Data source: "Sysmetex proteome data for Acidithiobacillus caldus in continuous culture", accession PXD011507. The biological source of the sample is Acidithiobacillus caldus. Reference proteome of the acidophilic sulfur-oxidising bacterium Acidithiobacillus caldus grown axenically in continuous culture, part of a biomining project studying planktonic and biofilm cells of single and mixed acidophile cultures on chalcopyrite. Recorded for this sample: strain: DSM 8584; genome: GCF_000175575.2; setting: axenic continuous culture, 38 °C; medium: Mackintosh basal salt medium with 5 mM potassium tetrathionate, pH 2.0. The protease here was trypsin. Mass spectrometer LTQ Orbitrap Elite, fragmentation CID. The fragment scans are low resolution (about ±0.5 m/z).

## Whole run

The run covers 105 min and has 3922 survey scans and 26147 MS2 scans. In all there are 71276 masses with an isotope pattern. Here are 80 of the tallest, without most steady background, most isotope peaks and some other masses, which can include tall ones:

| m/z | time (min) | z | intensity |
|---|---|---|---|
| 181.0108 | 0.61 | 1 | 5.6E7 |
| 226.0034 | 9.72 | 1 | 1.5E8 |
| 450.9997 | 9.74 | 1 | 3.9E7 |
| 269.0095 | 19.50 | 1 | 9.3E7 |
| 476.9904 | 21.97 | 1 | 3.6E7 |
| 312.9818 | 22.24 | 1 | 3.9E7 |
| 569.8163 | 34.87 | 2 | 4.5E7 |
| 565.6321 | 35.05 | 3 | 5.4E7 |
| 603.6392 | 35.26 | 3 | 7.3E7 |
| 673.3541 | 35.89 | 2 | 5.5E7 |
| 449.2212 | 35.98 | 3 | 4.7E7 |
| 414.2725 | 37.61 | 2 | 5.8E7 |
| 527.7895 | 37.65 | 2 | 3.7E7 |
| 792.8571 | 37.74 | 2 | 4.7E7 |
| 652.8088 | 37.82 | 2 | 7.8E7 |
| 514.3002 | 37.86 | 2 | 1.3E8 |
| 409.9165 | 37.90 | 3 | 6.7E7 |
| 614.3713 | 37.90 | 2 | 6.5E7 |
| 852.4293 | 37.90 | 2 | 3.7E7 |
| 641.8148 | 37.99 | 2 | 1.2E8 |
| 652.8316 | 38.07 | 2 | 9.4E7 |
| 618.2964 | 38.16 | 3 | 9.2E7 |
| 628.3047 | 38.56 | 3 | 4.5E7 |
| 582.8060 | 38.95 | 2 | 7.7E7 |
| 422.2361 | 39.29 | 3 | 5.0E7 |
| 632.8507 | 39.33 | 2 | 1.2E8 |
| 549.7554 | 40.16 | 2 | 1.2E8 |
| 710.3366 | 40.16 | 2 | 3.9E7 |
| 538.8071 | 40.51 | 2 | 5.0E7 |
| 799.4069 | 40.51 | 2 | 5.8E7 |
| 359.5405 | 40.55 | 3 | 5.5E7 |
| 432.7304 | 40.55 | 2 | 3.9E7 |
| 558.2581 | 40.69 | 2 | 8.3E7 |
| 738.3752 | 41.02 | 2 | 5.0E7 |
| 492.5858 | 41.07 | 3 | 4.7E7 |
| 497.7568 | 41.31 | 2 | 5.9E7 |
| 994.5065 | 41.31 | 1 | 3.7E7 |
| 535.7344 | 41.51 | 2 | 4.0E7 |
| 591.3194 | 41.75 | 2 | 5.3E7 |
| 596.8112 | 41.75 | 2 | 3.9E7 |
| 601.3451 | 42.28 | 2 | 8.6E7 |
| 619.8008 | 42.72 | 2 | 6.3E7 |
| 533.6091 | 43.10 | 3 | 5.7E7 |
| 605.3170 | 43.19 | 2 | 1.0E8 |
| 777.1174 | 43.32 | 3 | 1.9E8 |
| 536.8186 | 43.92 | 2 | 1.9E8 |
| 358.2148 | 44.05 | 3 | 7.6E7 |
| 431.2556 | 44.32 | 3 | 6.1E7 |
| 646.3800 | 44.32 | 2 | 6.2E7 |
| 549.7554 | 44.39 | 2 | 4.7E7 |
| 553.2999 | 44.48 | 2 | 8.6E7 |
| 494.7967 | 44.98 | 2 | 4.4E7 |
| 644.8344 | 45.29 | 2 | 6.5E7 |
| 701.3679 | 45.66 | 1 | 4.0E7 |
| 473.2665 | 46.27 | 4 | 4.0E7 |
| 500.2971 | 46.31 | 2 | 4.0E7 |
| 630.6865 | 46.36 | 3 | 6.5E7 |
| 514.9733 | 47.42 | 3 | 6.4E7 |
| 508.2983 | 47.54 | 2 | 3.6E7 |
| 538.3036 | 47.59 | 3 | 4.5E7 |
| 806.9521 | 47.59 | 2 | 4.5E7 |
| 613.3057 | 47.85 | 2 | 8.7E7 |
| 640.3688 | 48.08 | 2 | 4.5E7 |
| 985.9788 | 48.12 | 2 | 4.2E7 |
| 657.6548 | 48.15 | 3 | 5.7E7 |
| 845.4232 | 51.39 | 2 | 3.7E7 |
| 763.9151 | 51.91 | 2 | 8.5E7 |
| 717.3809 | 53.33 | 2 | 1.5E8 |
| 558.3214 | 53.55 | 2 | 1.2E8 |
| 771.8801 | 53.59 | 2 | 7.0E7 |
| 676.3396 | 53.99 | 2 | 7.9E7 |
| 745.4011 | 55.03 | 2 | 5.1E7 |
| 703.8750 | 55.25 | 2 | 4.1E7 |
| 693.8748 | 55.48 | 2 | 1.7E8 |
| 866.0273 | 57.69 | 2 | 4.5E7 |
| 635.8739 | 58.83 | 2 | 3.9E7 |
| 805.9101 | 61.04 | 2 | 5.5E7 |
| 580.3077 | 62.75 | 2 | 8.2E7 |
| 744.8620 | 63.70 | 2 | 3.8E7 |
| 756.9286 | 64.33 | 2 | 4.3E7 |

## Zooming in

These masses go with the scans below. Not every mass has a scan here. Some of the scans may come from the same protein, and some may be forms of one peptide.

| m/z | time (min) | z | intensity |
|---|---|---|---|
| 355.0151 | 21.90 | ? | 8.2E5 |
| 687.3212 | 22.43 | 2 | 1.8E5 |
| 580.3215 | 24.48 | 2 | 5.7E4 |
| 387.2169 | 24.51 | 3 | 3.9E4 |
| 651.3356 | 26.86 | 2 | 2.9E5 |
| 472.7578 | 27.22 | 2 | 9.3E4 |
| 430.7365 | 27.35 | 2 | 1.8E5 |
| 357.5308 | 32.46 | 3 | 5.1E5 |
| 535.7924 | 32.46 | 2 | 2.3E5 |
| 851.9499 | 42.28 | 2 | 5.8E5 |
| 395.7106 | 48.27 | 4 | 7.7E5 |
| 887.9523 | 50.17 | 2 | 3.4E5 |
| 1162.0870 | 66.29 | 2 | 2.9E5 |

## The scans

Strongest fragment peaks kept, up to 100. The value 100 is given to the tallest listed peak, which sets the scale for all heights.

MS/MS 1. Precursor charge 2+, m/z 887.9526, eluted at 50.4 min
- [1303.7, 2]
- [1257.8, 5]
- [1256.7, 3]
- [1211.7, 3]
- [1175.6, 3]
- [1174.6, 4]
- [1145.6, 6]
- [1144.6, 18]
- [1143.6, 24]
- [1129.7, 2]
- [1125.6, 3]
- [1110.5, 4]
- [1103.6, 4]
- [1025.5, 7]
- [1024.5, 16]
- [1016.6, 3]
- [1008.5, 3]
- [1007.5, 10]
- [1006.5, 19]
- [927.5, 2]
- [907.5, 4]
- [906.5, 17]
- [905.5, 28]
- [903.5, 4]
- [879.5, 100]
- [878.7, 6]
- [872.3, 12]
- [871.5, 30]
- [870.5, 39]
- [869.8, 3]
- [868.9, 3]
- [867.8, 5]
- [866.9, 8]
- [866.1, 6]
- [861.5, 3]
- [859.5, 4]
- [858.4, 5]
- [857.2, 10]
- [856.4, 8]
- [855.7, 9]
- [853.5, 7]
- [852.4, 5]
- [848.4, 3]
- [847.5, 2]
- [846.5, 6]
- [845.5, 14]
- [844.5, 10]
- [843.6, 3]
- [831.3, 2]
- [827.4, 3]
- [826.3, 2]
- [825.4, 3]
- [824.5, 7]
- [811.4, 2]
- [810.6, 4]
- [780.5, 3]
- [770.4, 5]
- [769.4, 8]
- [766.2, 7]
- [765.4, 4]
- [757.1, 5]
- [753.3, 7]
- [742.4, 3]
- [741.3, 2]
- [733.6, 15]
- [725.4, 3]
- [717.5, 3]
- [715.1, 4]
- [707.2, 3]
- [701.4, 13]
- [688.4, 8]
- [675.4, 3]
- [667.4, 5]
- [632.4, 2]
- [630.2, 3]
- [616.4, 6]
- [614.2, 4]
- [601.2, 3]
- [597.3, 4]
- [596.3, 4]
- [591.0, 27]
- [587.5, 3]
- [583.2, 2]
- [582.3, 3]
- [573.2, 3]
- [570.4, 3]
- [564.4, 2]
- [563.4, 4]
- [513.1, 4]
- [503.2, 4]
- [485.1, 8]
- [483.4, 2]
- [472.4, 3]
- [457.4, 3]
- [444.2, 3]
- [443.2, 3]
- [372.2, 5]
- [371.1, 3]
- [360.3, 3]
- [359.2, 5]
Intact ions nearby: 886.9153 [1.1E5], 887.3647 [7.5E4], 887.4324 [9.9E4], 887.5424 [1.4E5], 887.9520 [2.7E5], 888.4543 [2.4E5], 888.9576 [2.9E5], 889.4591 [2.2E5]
Matched peaks:
- b6-H2O, 614.2
- b7, 769.4
- b7 M+1, 770.4
- b8-H2O, 852.4
- b8-NH3, 853.5
- b8, 870.5
- y8, 905.5
- y8 M+1, 906.5
- y9, 1006.5
- y9 M+1, 1007.5
- y10-H2O, 1125.6
- y10, 1143.6
- y10 M+1, 1144.6
- y11, 1256.7
Putative peptide: NMTATLHTPTFQIGSR
Confidence: high, 99%
Close rivals: none close
Source protein: Dihydrolipoamide acetyltransferase component of pyruvate dehydrogenase complex (BAE27_02755, A0A1E7YQM2)

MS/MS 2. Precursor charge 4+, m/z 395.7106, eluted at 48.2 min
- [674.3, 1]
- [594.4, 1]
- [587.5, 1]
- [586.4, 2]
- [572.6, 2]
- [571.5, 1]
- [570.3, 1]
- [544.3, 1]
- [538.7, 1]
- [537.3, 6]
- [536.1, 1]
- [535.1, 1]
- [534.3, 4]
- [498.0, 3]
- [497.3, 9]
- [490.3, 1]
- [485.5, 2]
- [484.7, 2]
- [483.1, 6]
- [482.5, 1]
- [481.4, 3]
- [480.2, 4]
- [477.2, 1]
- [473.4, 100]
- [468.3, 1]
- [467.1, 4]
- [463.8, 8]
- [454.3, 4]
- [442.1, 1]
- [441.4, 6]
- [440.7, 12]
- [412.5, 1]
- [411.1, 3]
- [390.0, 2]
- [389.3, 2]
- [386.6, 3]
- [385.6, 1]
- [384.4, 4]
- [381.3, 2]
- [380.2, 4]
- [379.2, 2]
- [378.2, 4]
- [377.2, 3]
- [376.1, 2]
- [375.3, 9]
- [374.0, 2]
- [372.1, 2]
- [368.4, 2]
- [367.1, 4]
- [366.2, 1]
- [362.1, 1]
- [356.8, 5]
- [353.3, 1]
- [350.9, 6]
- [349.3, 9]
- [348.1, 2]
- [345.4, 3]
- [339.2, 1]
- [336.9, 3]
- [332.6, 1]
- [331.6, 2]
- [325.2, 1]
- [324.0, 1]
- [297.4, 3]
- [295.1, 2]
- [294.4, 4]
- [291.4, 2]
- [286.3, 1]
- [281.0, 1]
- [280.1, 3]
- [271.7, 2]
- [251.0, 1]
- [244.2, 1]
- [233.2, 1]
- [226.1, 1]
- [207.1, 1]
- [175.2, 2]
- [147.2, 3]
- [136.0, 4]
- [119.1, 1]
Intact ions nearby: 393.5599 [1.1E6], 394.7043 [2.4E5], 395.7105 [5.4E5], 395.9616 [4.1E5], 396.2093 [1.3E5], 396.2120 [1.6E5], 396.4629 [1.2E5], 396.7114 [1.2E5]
Matched peaks: no assignments
Putative peptide: no reliable match

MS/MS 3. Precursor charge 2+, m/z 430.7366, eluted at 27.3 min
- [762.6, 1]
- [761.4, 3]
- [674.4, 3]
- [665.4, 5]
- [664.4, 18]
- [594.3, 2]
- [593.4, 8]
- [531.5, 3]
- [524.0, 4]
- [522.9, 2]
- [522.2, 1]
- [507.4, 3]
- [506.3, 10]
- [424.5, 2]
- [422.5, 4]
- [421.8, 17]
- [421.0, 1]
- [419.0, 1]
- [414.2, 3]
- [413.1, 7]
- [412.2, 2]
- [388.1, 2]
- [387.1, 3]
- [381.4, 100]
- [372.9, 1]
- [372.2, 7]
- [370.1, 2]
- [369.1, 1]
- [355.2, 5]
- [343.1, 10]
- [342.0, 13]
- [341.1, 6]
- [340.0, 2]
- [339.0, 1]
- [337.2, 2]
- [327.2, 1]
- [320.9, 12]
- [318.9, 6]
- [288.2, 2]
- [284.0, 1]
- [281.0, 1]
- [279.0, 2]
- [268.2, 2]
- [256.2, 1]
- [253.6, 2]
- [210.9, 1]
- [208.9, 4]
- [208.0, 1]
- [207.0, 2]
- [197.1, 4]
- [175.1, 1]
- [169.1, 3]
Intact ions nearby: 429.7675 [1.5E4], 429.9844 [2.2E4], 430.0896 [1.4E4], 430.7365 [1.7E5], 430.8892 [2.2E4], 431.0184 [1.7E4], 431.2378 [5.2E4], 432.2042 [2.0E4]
Matched peaks:
- a2, 169.1
- b2, 197.1
- b3, 268.2
- b4, 355.2
- y7²⁺, 381.4
- precursor-H2O²⁺, 421.8
- y4, 506.3
- y4 M+1, 507.4
- y5, 593.4
- y5 M+1, 594.3
- y6, 664.4
- y6 M+1, 665.4
- y7, 761.4
- y7 M+1, 762.6
Putative peptide: VPASPYAR
Confidence: high, 99%
Close rivals: none close
Source protein: Dihydrolipoamide acetyltransferase component of pyruvate dehydrogenase complex (BAE27_02755, A0A1E7YQM2)

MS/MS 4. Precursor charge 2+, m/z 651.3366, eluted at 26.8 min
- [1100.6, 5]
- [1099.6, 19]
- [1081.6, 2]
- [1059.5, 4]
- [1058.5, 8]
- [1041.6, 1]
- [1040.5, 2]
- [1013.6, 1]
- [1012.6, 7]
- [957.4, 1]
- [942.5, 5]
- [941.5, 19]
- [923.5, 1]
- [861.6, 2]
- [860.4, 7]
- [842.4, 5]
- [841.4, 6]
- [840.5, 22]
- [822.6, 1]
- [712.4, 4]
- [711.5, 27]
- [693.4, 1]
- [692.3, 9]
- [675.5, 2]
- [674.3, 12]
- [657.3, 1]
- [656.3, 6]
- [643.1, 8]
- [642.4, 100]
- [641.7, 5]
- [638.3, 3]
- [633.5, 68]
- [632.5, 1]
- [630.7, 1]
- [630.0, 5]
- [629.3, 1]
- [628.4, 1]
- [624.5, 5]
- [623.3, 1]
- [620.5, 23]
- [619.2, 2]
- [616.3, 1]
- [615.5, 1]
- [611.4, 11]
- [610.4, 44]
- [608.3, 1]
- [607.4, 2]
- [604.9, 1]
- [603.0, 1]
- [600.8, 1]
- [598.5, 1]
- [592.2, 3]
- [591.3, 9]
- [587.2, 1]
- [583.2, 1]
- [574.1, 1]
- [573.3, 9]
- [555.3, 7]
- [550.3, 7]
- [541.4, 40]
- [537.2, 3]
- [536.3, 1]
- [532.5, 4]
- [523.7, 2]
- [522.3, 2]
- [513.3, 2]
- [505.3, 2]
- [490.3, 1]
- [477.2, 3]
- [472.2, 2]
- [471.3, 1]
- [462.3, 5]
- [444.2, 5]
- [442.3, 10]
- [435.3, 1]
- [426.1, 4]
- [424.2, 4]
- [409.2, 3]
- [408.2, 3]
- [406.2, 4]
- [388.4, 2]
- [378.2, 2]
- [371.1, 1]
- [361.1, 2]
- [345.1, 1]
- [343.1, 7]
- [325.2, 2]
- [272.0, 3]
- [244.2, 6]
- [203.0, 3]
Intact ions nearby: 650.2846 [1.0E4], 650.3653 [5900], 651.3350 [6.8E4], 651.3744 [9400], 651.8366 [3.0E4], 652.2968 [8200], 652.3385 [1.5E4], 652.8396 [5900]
Matched peaks:
- b2, 203.0
- y2, 244.2
- b4-H2O, 343.1
- y4-H2O, 424.2
- y4, 442.3
- b5-H2O, 444.2
- b5, 462.3
- y11-H2O²⁺, 541.4
- y11²⁺, 550.3
- b6-H2O, 573.3
- b6-H2O M+1, 574.1
- b6, 591.3
- b6 M+1, 592.2
- y6, 610.4
- y6 M+1, 611.4
- precursor-H2O²⁺, 642.4
- b7-H2O, 674.3
- b7-H2O M+1, 675.5
- b7, 692.3
- y7, 711.5
- y7 M+1, 712.4
- y8, 840.5
- y8 M+1, 841.4
- b9, 860.4
- b9 M+1, 861.6
- y9, 941.5
- y9 M+1, 942.5
- y10, 1012.6
- y10 M+1, 1013.6
- b11-H2O, 1040.5
- b11-H2O M+1, 1041.6
- b11, 1058.5
- b11 M+1, 1059.5
- y11-H2O, 1081.6
- y11, 1099.6
- y11 M+1, 1100.6
Putative peptide: TTSATETPAPTPK
Confidence: high, 99%
Close rivals: none close
Source protein: Dihydrolipoamide acetyltransferase component of pyruvate dehydrogenase complex (BAE27_02755, A0A1E7YQM2)

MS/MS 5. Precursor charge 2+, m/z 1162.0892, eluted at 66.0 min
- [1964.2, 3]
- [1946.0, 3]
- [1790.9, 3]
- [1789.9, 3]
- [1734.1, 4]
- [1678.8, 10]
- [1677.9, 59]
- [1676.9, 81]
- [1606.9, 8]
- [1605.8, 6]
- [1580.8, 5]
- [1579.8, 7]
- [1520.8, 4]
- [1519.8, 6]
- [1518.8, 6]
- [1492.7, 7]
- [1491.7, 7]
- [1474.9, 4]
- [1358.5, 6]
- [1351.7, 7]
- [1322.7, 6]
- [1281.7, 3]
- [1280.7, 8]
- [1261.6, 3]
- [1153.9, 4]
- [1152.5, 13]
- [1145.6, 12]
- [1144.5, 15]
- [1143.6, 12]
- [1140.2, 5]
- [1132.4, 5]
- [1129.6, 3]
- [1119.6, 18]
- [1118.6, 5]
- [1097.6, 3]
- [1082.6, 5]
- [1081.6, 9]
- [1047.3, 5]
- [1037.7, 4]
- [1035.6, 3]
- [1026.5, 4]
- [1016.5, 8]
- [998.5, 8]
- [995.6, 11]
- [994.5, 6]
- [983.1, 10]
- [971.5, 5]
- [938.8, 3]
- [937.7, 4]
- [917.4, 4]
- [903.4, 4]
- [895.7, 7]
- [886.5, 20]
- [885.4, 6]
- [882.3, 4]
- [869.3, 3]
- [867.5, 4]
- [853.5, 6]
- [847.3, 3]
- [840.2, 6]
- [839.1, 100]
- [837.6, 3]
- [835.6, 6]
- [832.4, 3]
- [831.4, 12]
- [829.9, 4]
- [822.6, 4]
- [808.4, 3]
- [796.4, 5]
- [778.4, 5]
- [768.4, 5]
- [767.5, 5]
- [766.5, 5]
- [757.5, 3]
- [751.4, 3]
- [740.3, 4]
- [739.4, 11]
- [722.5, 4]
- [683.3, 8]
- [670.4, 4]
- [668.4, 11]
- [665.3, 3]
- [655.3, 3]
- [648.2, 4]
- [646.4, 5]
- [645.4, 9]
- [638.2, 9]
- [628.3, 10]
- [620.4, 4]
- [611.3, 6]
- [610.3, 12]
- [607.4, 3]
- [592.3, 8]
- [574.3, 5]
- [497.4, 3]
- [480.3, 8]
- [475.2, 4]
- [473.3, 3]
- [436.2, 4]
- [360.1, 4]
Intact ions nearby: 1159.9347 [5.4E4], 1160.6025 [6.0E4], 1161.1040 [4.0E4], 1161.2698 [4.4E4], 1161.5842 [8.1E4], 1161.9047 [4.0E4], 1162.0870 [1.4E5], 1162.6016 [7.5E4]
Matched peaks:
- b6-NH3, 628.3
- b6, 645.4
- y6, 822.6
- y14²⁺, 839.1
- y15²⁺, 867.5
- b9-H2O, 882.3
- a10, 971.5
- y10, 1322.7
- y12, 1518.8
- y12 M+1, 1519.8
- y13, 1605.8
- y14, 1676.9
- y14 M+1, 1677.9
- y17-H2O, 1946.0
Putative peptide: EVEMVGASPVMQQIYQDIRK as its M+2 isotope
Confidence: fairly high, 95%
Close rivals: none close
Source protein: Sigma-54-dependent Fis family transcriptional regulator (BAE27_08760, A0A1E7YM37)

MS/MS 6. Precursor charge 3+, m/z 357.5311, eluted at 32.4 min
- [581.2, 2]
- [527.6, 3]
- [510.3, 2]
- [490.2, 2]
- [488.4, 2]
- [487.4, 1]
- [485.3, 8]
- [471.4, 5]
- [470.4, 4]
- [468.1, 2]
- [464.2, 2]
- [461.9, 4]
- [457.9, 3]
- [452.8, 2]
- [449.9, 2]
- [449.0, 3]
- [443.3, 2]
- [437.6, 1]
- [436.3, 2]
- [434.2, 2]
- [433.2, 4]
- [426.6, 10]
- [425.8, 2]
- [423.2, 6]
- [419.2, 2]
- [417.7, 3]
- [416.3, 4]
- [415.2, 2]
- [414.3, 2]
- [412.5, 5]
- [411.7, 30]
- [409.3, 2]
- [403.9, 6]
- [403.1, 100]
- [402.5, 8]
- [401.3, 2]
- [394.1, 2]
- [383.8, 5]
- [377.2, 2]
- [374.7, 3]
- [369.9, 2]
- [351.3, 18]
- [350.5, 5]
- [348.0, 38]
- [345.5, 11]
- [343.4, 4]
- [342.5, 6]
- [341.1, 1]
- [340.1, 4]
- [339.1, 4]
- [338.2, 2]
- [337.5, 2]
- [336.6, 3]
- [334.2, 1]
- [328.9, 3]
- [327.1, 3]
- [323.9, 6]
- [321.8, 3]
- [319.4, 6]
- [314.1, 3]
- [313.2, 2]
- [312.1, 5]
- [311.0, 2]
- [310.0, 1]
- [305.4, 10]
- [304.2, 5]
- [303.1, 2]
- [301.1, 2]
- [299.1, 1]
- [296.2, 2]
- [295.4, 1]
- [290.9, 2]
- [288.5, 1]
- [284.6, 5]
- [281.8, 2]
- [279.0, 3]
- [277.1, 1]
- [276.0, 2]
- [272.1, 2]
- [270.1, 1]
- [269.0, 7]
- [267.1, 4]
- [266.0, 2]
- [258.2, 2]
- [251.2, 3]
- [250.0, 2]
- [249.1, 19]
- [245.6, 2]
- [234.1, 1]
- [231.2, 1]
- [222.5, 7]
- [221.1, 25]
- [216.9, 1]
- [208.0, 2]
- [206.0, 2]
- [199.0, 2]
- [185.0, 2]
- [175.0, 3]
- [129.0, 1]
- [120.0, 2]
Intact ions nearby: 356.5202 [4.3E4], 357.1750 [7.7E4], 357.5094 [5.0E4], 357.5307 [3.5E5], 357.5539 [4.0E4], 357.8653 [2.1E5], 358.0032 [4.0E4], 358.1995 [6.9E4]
Matched peaks:
- y1, 175.0
- a2, 221.1
- b2, 249.1
- y2, 312.1
- y6²⁺, 348.0
- b3, 377.2
- y7²⁺, 411.7
Putative peptide: TFQPSVVHR
Confidence: high, 99%
Close rivals: none close
Source protein: Large ribosomal subunit protein bL34 (rpmH, A0A1E7YKR6)

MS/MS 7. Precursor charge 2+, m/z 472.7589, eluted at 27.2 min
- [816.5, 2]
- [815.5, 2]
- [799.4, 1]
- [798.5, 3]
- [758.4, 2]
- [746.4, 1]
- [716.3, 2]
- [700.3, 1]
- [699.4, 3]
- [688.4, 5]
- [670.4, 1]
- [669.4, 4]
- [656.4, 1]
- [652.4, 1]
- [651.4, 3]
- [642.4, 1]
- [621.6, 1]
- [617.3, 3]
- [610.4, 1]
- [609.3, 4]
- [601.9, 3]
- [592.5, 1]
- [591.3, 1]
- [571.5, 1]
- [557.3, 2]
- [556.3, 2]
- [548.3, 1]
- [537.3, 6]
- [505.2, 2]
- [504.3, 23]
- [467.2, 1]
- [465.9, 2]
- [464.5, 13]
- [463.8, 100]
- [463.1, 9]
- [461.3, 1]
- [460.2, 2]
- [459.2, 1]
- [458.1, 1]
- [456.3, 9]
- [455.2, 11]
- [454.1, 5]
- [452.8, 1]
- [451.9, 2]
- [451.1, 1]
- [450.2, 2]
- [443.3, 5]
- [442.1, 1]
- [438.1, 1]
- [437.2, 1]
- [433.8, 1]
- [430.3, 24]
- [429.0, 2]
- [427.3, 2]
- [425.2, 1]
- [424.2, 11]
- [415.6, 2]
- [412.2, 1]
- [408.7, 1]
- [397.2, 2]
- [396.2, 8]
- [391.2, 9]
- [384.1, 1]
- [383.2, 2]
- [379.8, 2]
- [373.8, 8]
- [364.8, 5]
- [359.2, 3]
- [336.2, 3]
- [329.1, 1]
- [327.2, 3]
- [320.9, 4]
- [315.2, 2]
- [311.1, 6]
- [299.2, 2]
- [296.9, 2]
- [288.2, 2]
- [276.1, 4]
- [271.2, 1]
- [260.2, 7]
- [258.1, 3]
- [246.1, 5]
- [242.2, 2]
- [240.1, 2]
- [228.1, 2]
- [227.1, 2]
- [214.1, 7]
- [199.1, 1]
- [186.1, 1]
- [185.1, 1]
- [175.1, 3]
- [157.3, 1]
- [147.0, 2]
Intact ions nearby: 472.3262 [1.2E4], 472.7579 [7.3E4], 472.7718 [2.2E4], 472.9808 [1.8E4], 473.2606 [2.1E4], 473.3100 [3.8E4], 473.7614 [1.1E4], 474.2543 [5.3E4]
Matched peaks:
- b2-NH3, 240.1
- y2-H2O, 258.1
- y2, 276.1
- b3-NH3, 311.1
- y3, 391.2
- b4-NH3, 424.2
- b4-NH3 M+1, 425.2
- precursor-H2O²⁺, 463.8
- y4, 504.3
- y4 M+1, 505.2
- b5-NH3, 537.3
- y5, 617.3
- b6-H2O, 651.4
- b6, 669.4
- y6, 688.4
Putative peptide: QQAIIDEK
Confidence: high, 98%
Close rivals: none close
Source protein: Thioredoxin reductase (BAE27_05710, A0A1E7YNZ8)

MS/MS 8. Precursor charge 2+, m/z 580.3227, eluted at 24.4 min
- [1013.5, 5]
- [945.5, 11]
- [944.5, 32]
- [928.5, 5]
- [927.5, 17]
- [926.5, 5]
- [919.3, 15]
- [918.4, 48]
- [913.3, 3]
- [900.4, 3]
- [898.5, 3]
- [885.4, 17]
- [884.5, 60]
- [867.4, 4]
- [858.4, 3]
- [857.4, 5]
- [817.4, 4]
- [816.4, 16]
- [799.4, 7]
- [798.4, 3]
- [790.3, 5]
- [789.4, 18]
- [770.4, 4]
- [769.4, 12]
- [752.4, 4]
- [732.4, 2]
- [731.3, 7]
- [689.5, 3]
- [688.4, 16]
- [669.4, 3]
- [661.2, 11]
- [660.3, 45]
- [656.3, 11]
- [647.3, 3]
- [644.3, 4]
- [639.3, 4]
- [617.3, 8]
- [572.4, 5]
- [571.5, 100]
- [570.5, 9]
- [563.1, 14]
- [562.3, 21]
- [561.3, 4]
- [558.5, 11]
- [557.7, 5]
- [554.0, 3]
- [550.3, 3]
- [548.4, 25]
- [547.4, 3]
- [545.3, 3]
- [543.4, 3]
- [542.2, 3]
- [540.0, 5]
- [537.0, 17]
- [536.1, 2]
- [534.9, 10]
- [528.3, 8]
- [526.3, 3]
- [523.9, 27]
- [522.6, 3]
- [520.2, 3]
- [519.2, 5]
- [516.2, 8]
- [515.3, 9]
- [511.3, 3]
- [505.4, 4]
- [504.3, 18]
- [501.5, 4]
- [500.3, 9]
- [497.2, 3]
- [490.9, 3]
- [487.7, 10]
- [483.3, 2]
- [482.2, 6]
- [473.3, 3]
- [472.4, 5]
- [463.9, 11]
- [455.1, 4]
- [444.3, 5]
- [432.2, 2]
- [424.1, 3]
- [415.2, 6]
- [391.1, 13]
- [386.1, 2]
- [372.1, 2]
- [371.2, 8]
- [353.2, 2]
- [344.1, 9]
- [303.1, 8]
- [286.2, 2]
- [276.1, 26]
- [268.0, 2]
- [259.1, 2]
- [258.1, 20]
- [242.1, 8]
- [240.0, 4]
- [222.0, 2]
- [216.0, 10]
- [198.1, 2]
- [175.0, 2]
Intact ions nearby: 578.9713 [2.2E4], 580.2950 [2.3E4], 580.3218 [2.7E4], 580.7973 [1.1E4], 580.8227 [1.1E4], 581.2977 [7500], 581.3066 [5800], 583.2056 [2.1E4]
Relative to scan 7, the neutral mass is about 215.13 Da heavier. Shared peaks include that scan's y2, y3, y4, y5 and y6. Moved by the same mass: scan 7's b6 to 884.5 (b8 here).
Matched peaks:
- b2-H2O, 198.1
- b2, 216.0
- y2-H2O, 258.1
- y2, 276.1
- b3, 344.1
- y3, 391.1
- b4-NH3, 455.1
- y8-H2O²⁺, 463.9
- y4, 504.3
- y4 M+1, 505.4
- a5, 515.3
- b5-NH3, 526.3
- y9²⁺, 537.0
- b5, 543.4
- precursor-H2O²⁺, 571.5
- y5, 617.3
- b6-NH3, 639.3
- b6, 656.3
- y6, 688.4
- y6 M+1, 689.5
- b7, 769.4
- b7 M+1, 770.4
- y7-NH3, 799.4
- y7, 816.4
- y7 M+1, 817.4
- b8-NH3, 867.4
- b8, 884.5
- b8 M+1, 885.4
- y8-H2O, 926.5
- y8-NH3, 927.5
- y8-NH3 M+1, 928.5
- y8, 944.5
- y8 M+1, 945.5
- b9, 1013.5
Putative peptide: SKQQAIIDEK
Confidence: high, 99%
Close rivals: none close
Source protein: Thioredoxin reductase (BAE27_05710, A0A1E7YNZ8)

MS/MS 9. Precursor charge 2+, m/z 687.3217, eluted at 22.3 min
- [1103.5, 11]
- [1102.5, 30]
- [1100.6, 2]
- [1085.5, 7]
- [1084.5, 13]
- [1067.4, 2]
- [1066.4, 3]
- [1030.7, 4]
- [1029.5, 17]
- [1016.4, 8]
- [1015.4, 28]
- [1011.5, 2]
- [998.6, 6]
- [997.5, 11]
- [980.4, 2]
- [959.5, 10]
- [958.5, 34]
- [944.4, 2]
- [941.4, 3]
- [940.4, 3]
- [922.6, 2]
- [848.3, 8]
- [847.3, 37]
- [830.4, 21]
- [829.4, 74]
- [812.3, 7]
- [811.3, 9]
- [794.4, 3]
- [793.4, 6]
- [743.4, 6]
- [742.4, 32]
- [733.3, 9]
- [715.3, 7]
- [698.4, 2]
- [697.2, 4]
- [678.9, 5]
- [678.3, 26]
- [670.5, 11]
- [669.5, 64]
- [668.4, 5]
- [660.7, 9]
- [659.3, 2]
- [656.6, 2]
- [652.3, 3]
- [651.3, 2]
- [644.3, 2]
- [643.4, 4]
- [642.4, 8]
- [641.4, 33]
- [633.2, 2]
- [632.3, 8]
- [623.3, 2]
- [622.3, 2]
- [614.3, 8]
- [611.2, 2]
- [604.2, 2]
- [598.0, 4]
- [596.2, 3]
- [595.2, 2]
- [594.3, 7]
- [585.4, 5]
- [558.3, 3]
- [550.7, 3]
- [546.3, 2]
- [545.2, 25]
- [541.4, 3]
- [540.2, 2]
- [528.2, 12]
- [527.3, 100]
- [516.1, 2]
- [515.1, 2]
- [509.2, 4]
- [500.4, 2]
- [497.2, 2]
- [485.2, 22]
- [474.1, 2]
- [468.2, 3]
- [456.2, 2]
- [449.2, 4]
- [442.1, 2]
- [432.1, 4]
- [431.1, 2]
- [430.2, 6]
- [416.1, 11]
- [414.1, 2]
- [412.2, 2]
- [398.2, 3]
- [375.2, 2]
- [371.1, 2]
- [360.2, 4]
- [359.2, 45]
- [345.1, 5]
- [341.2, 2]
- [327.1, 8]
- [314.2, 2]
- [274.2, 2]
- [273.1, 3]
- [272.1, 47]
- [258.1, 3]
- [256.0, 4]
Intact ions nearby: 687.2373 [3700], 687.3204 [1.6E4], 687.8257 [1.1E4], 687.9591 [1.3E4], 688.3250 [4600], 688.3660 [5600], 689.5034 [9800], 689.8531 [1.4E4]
Matched peaks:
- b3-H2O, 256.0
- y2, 272.1
- b4-H2O, 327.1
- b4, 345.1
- y3, 359.2
- y3 M+1, 360.2
- b5-H2O, 398.2
- b5, 416.1
- y4, 430.2
- y4 M+1, 431.1
- y5-H2O, 509.2
- y5, 527.3
- y5 M+1, 528.2
- b6, 545.2
- b6 M+1, 546.3
- y11²⁺, 550.7
- y12²⁺, 594.3
- b7-H2O, 614.3
- y6-H2O, 623.3
- b7, 632.3
- b7 M+1, 633.2
- y6, 641.4
- y6 M+1, 642.4
- precursor-H2O²⁺, 678.3
- b8-H2O, 715.3
- b8, 733.3
- y7, 742.4
- y7 M+1, 743.4
- y8-H2O, 811.3
- y8, 829.4
- y8 M+1, 830.4
- b9, 847.3
- b9 M+1, 848.3
- y9-H2O, 940.4
- y9-NH3, 941.4
- b10, 944.4
- y9, 958.5
- y9 M+1, 959.5
- b11-H2O, 997.5
- b11-H2O M+1, 998.6
- y10-H2O, 1011.5
- b11, 1015.4
- b11 M+1, 1016.4
- y10, 1029.5
- b12-H2O, 1084.5
- b12, 1102.5
- b12 M+1, 1103.5
Putative peptide: ADSAAESTNPASPR
Confidence: high, 99%
Close rivals: none close
Source protein: Dihydrolipoamide acetyltransferase component of pyruvate dehydrogenase complex (BAE27_02755, A0A1E7YQM2)

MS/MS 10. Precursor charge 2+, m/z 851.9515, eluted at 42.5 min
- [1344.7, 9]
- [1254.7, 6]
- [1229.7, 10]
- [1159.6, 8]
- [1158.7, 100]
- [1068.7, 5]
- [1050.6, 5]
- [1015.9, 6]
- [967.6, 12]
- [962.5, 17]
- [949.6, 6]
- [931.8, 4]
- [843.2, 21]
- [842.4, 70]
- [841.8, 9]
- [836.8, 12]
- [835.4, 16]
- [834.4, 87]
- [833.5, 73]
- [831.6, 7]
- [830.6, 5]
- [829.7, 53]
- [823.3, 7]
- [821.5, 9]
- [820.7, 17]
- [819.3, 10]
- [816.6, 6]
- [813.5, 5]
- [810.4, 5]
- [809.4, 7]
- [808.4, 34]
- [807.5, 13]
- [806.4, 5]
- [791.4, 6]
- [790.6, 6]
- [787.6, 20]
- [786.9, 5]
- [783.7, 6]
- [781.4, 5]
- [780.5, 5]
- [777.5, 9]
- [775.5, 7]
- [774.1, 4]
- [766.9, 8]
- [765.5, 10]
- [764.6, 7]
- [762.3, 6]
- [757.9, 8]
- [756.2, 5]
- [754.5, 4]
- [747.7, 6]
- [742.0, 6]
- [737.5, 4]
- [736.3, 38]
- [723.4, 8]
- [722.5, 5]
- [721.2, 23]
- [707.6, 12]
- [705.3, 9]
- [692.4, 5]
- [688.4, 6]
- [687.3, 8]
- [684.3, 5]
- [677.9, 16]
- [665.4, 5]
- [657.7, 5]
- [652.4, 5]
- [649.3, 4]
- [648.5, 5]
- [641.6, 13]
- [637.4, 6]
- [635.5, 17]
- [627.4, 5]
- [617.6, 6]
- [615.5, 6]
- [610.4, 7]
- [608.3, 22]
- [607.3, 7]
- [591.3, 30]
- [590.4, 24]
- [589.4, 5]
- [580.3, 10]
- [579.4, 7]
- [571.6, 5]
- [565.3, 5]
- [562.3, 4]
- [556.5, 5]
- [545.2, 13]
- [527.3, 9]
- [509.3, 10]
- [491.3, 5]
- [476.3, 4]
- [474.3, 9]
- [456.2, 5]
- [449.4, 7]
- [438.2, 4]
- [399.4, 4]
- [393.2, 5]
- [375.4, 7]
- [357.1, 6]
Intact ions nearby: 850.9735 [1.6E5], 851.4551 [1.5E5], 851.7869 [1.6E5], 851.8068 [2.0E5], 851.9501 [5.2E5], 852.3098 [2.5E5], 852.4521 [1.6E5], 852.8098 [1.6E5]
Matched peaks:
- y5, 449.4
- b5-H2O, 456.2
- b5, 474.3
- b6-H2O, 527.3
- b6, 545.2
- y7, 635.5
- y8, 736.3
- y8 M+1, 737.5
- precursor-H2O²⁺, 842.4
- b10-H2O, 949.6
- y10, 962.5
- b10, 967.6
- b11-H2O, 1050.6
- b11, 1068.7
- y12, 1158.7
- y12 M+1, 1159.6
- y13, 1229.7
- b13, 1254.7
- y14, 1344.7
Putative peptide: VASTDAPVLITGESGTGK
Confidence: high, 99%
Close rivals: none close
Source protein: Sigma-54-dependent Fis family transcriptional regulator (BAE27_08760, A0A1E7YM37)

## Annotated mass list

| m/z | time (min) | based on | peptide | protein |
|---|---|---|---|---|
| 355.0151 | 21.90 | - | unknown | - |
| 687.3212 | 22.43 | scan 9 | ADSAAESTNPASPR | Dihydrolipoamide acetyltransferase component of pyruvate dehydrogenase complex (A0A1E7YQM2) |
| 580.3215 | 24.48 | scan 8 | SKQQAIIDEK | Thioredoxin reductase (A0A1E7YNZ8) |
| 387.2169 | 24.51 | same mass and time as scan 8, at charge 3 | SKQQAIIDEK | Thioredoxin reductase (A0A1E7YNZ8) |
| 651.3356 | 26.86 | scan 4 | TTSATETPAPTPK | Dihydrolipoamide acetyltransferase component of pyruvate dehydrogenase complex (A0A1E7YQM2) |
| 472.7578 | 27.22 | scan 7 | QQAIIDEK | Thioredoxin reductase (A0A1E7YNZ8) |
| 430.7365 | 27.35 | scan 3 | VPASPYAR | Dihydrolipoamide acetyltransferase component of pyruvate dehydrogenase complex (A0A1E7YQM2) |
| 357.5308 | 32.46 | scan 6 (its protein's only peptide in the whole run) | TFQPSVVHR | rpmH (rests on one peptide) |
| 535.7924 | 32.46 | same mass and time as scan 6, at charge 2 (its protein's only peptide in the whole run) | TFQPSVVHR | rpmH (rests on one peptide) |
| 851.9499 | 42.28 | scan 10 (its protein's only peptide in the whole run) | VASTDAPVLITGESGTGK | Sigma-54-dependent Fis family transcriptional regulator (A0A1E7YM37) (rests on one peptide) |
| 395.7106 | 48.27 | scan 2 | unknown | - |
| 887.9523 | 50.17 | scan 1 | NMTATLHTPTFQIGSR | Dihydrolipoamide acetyltransferase component of pyruvate dehydrogenase complex (A0A1E7YQM2) |
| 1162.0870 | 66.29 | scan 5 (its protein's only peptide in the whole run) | EVEMVGASPVMQQIYQDIRK as its M+2 isotope | Sigma-54-dependent Fis family transcriptional regulator (A0A1E7YM37) (rests on one peptide) |

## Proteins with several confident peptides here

- Scans 1, 3, 4 and 9: 4 peptides of Dihydrolipoamide acetyltransferase component of pyruvate dehydrogenase complex (BAE27_02755, A0A1E7YQM2). These scans cover residues 92-118, 172-179 and 238-253 of its 428 residues.
- Scans 5 and 10: 2 peptides of Sigma-54-dependent Fis family transcriptional regulator (BAE27_08760, A0A1E7YM37). These scans cover residues 155-192 of its 466 residues.
- Scans 7 and 8: 2 peptides of Thioredoxin reductase (BAE27_05710, A0A1E7YNZ8). These scans cover residues 2-11 of its 322 residues.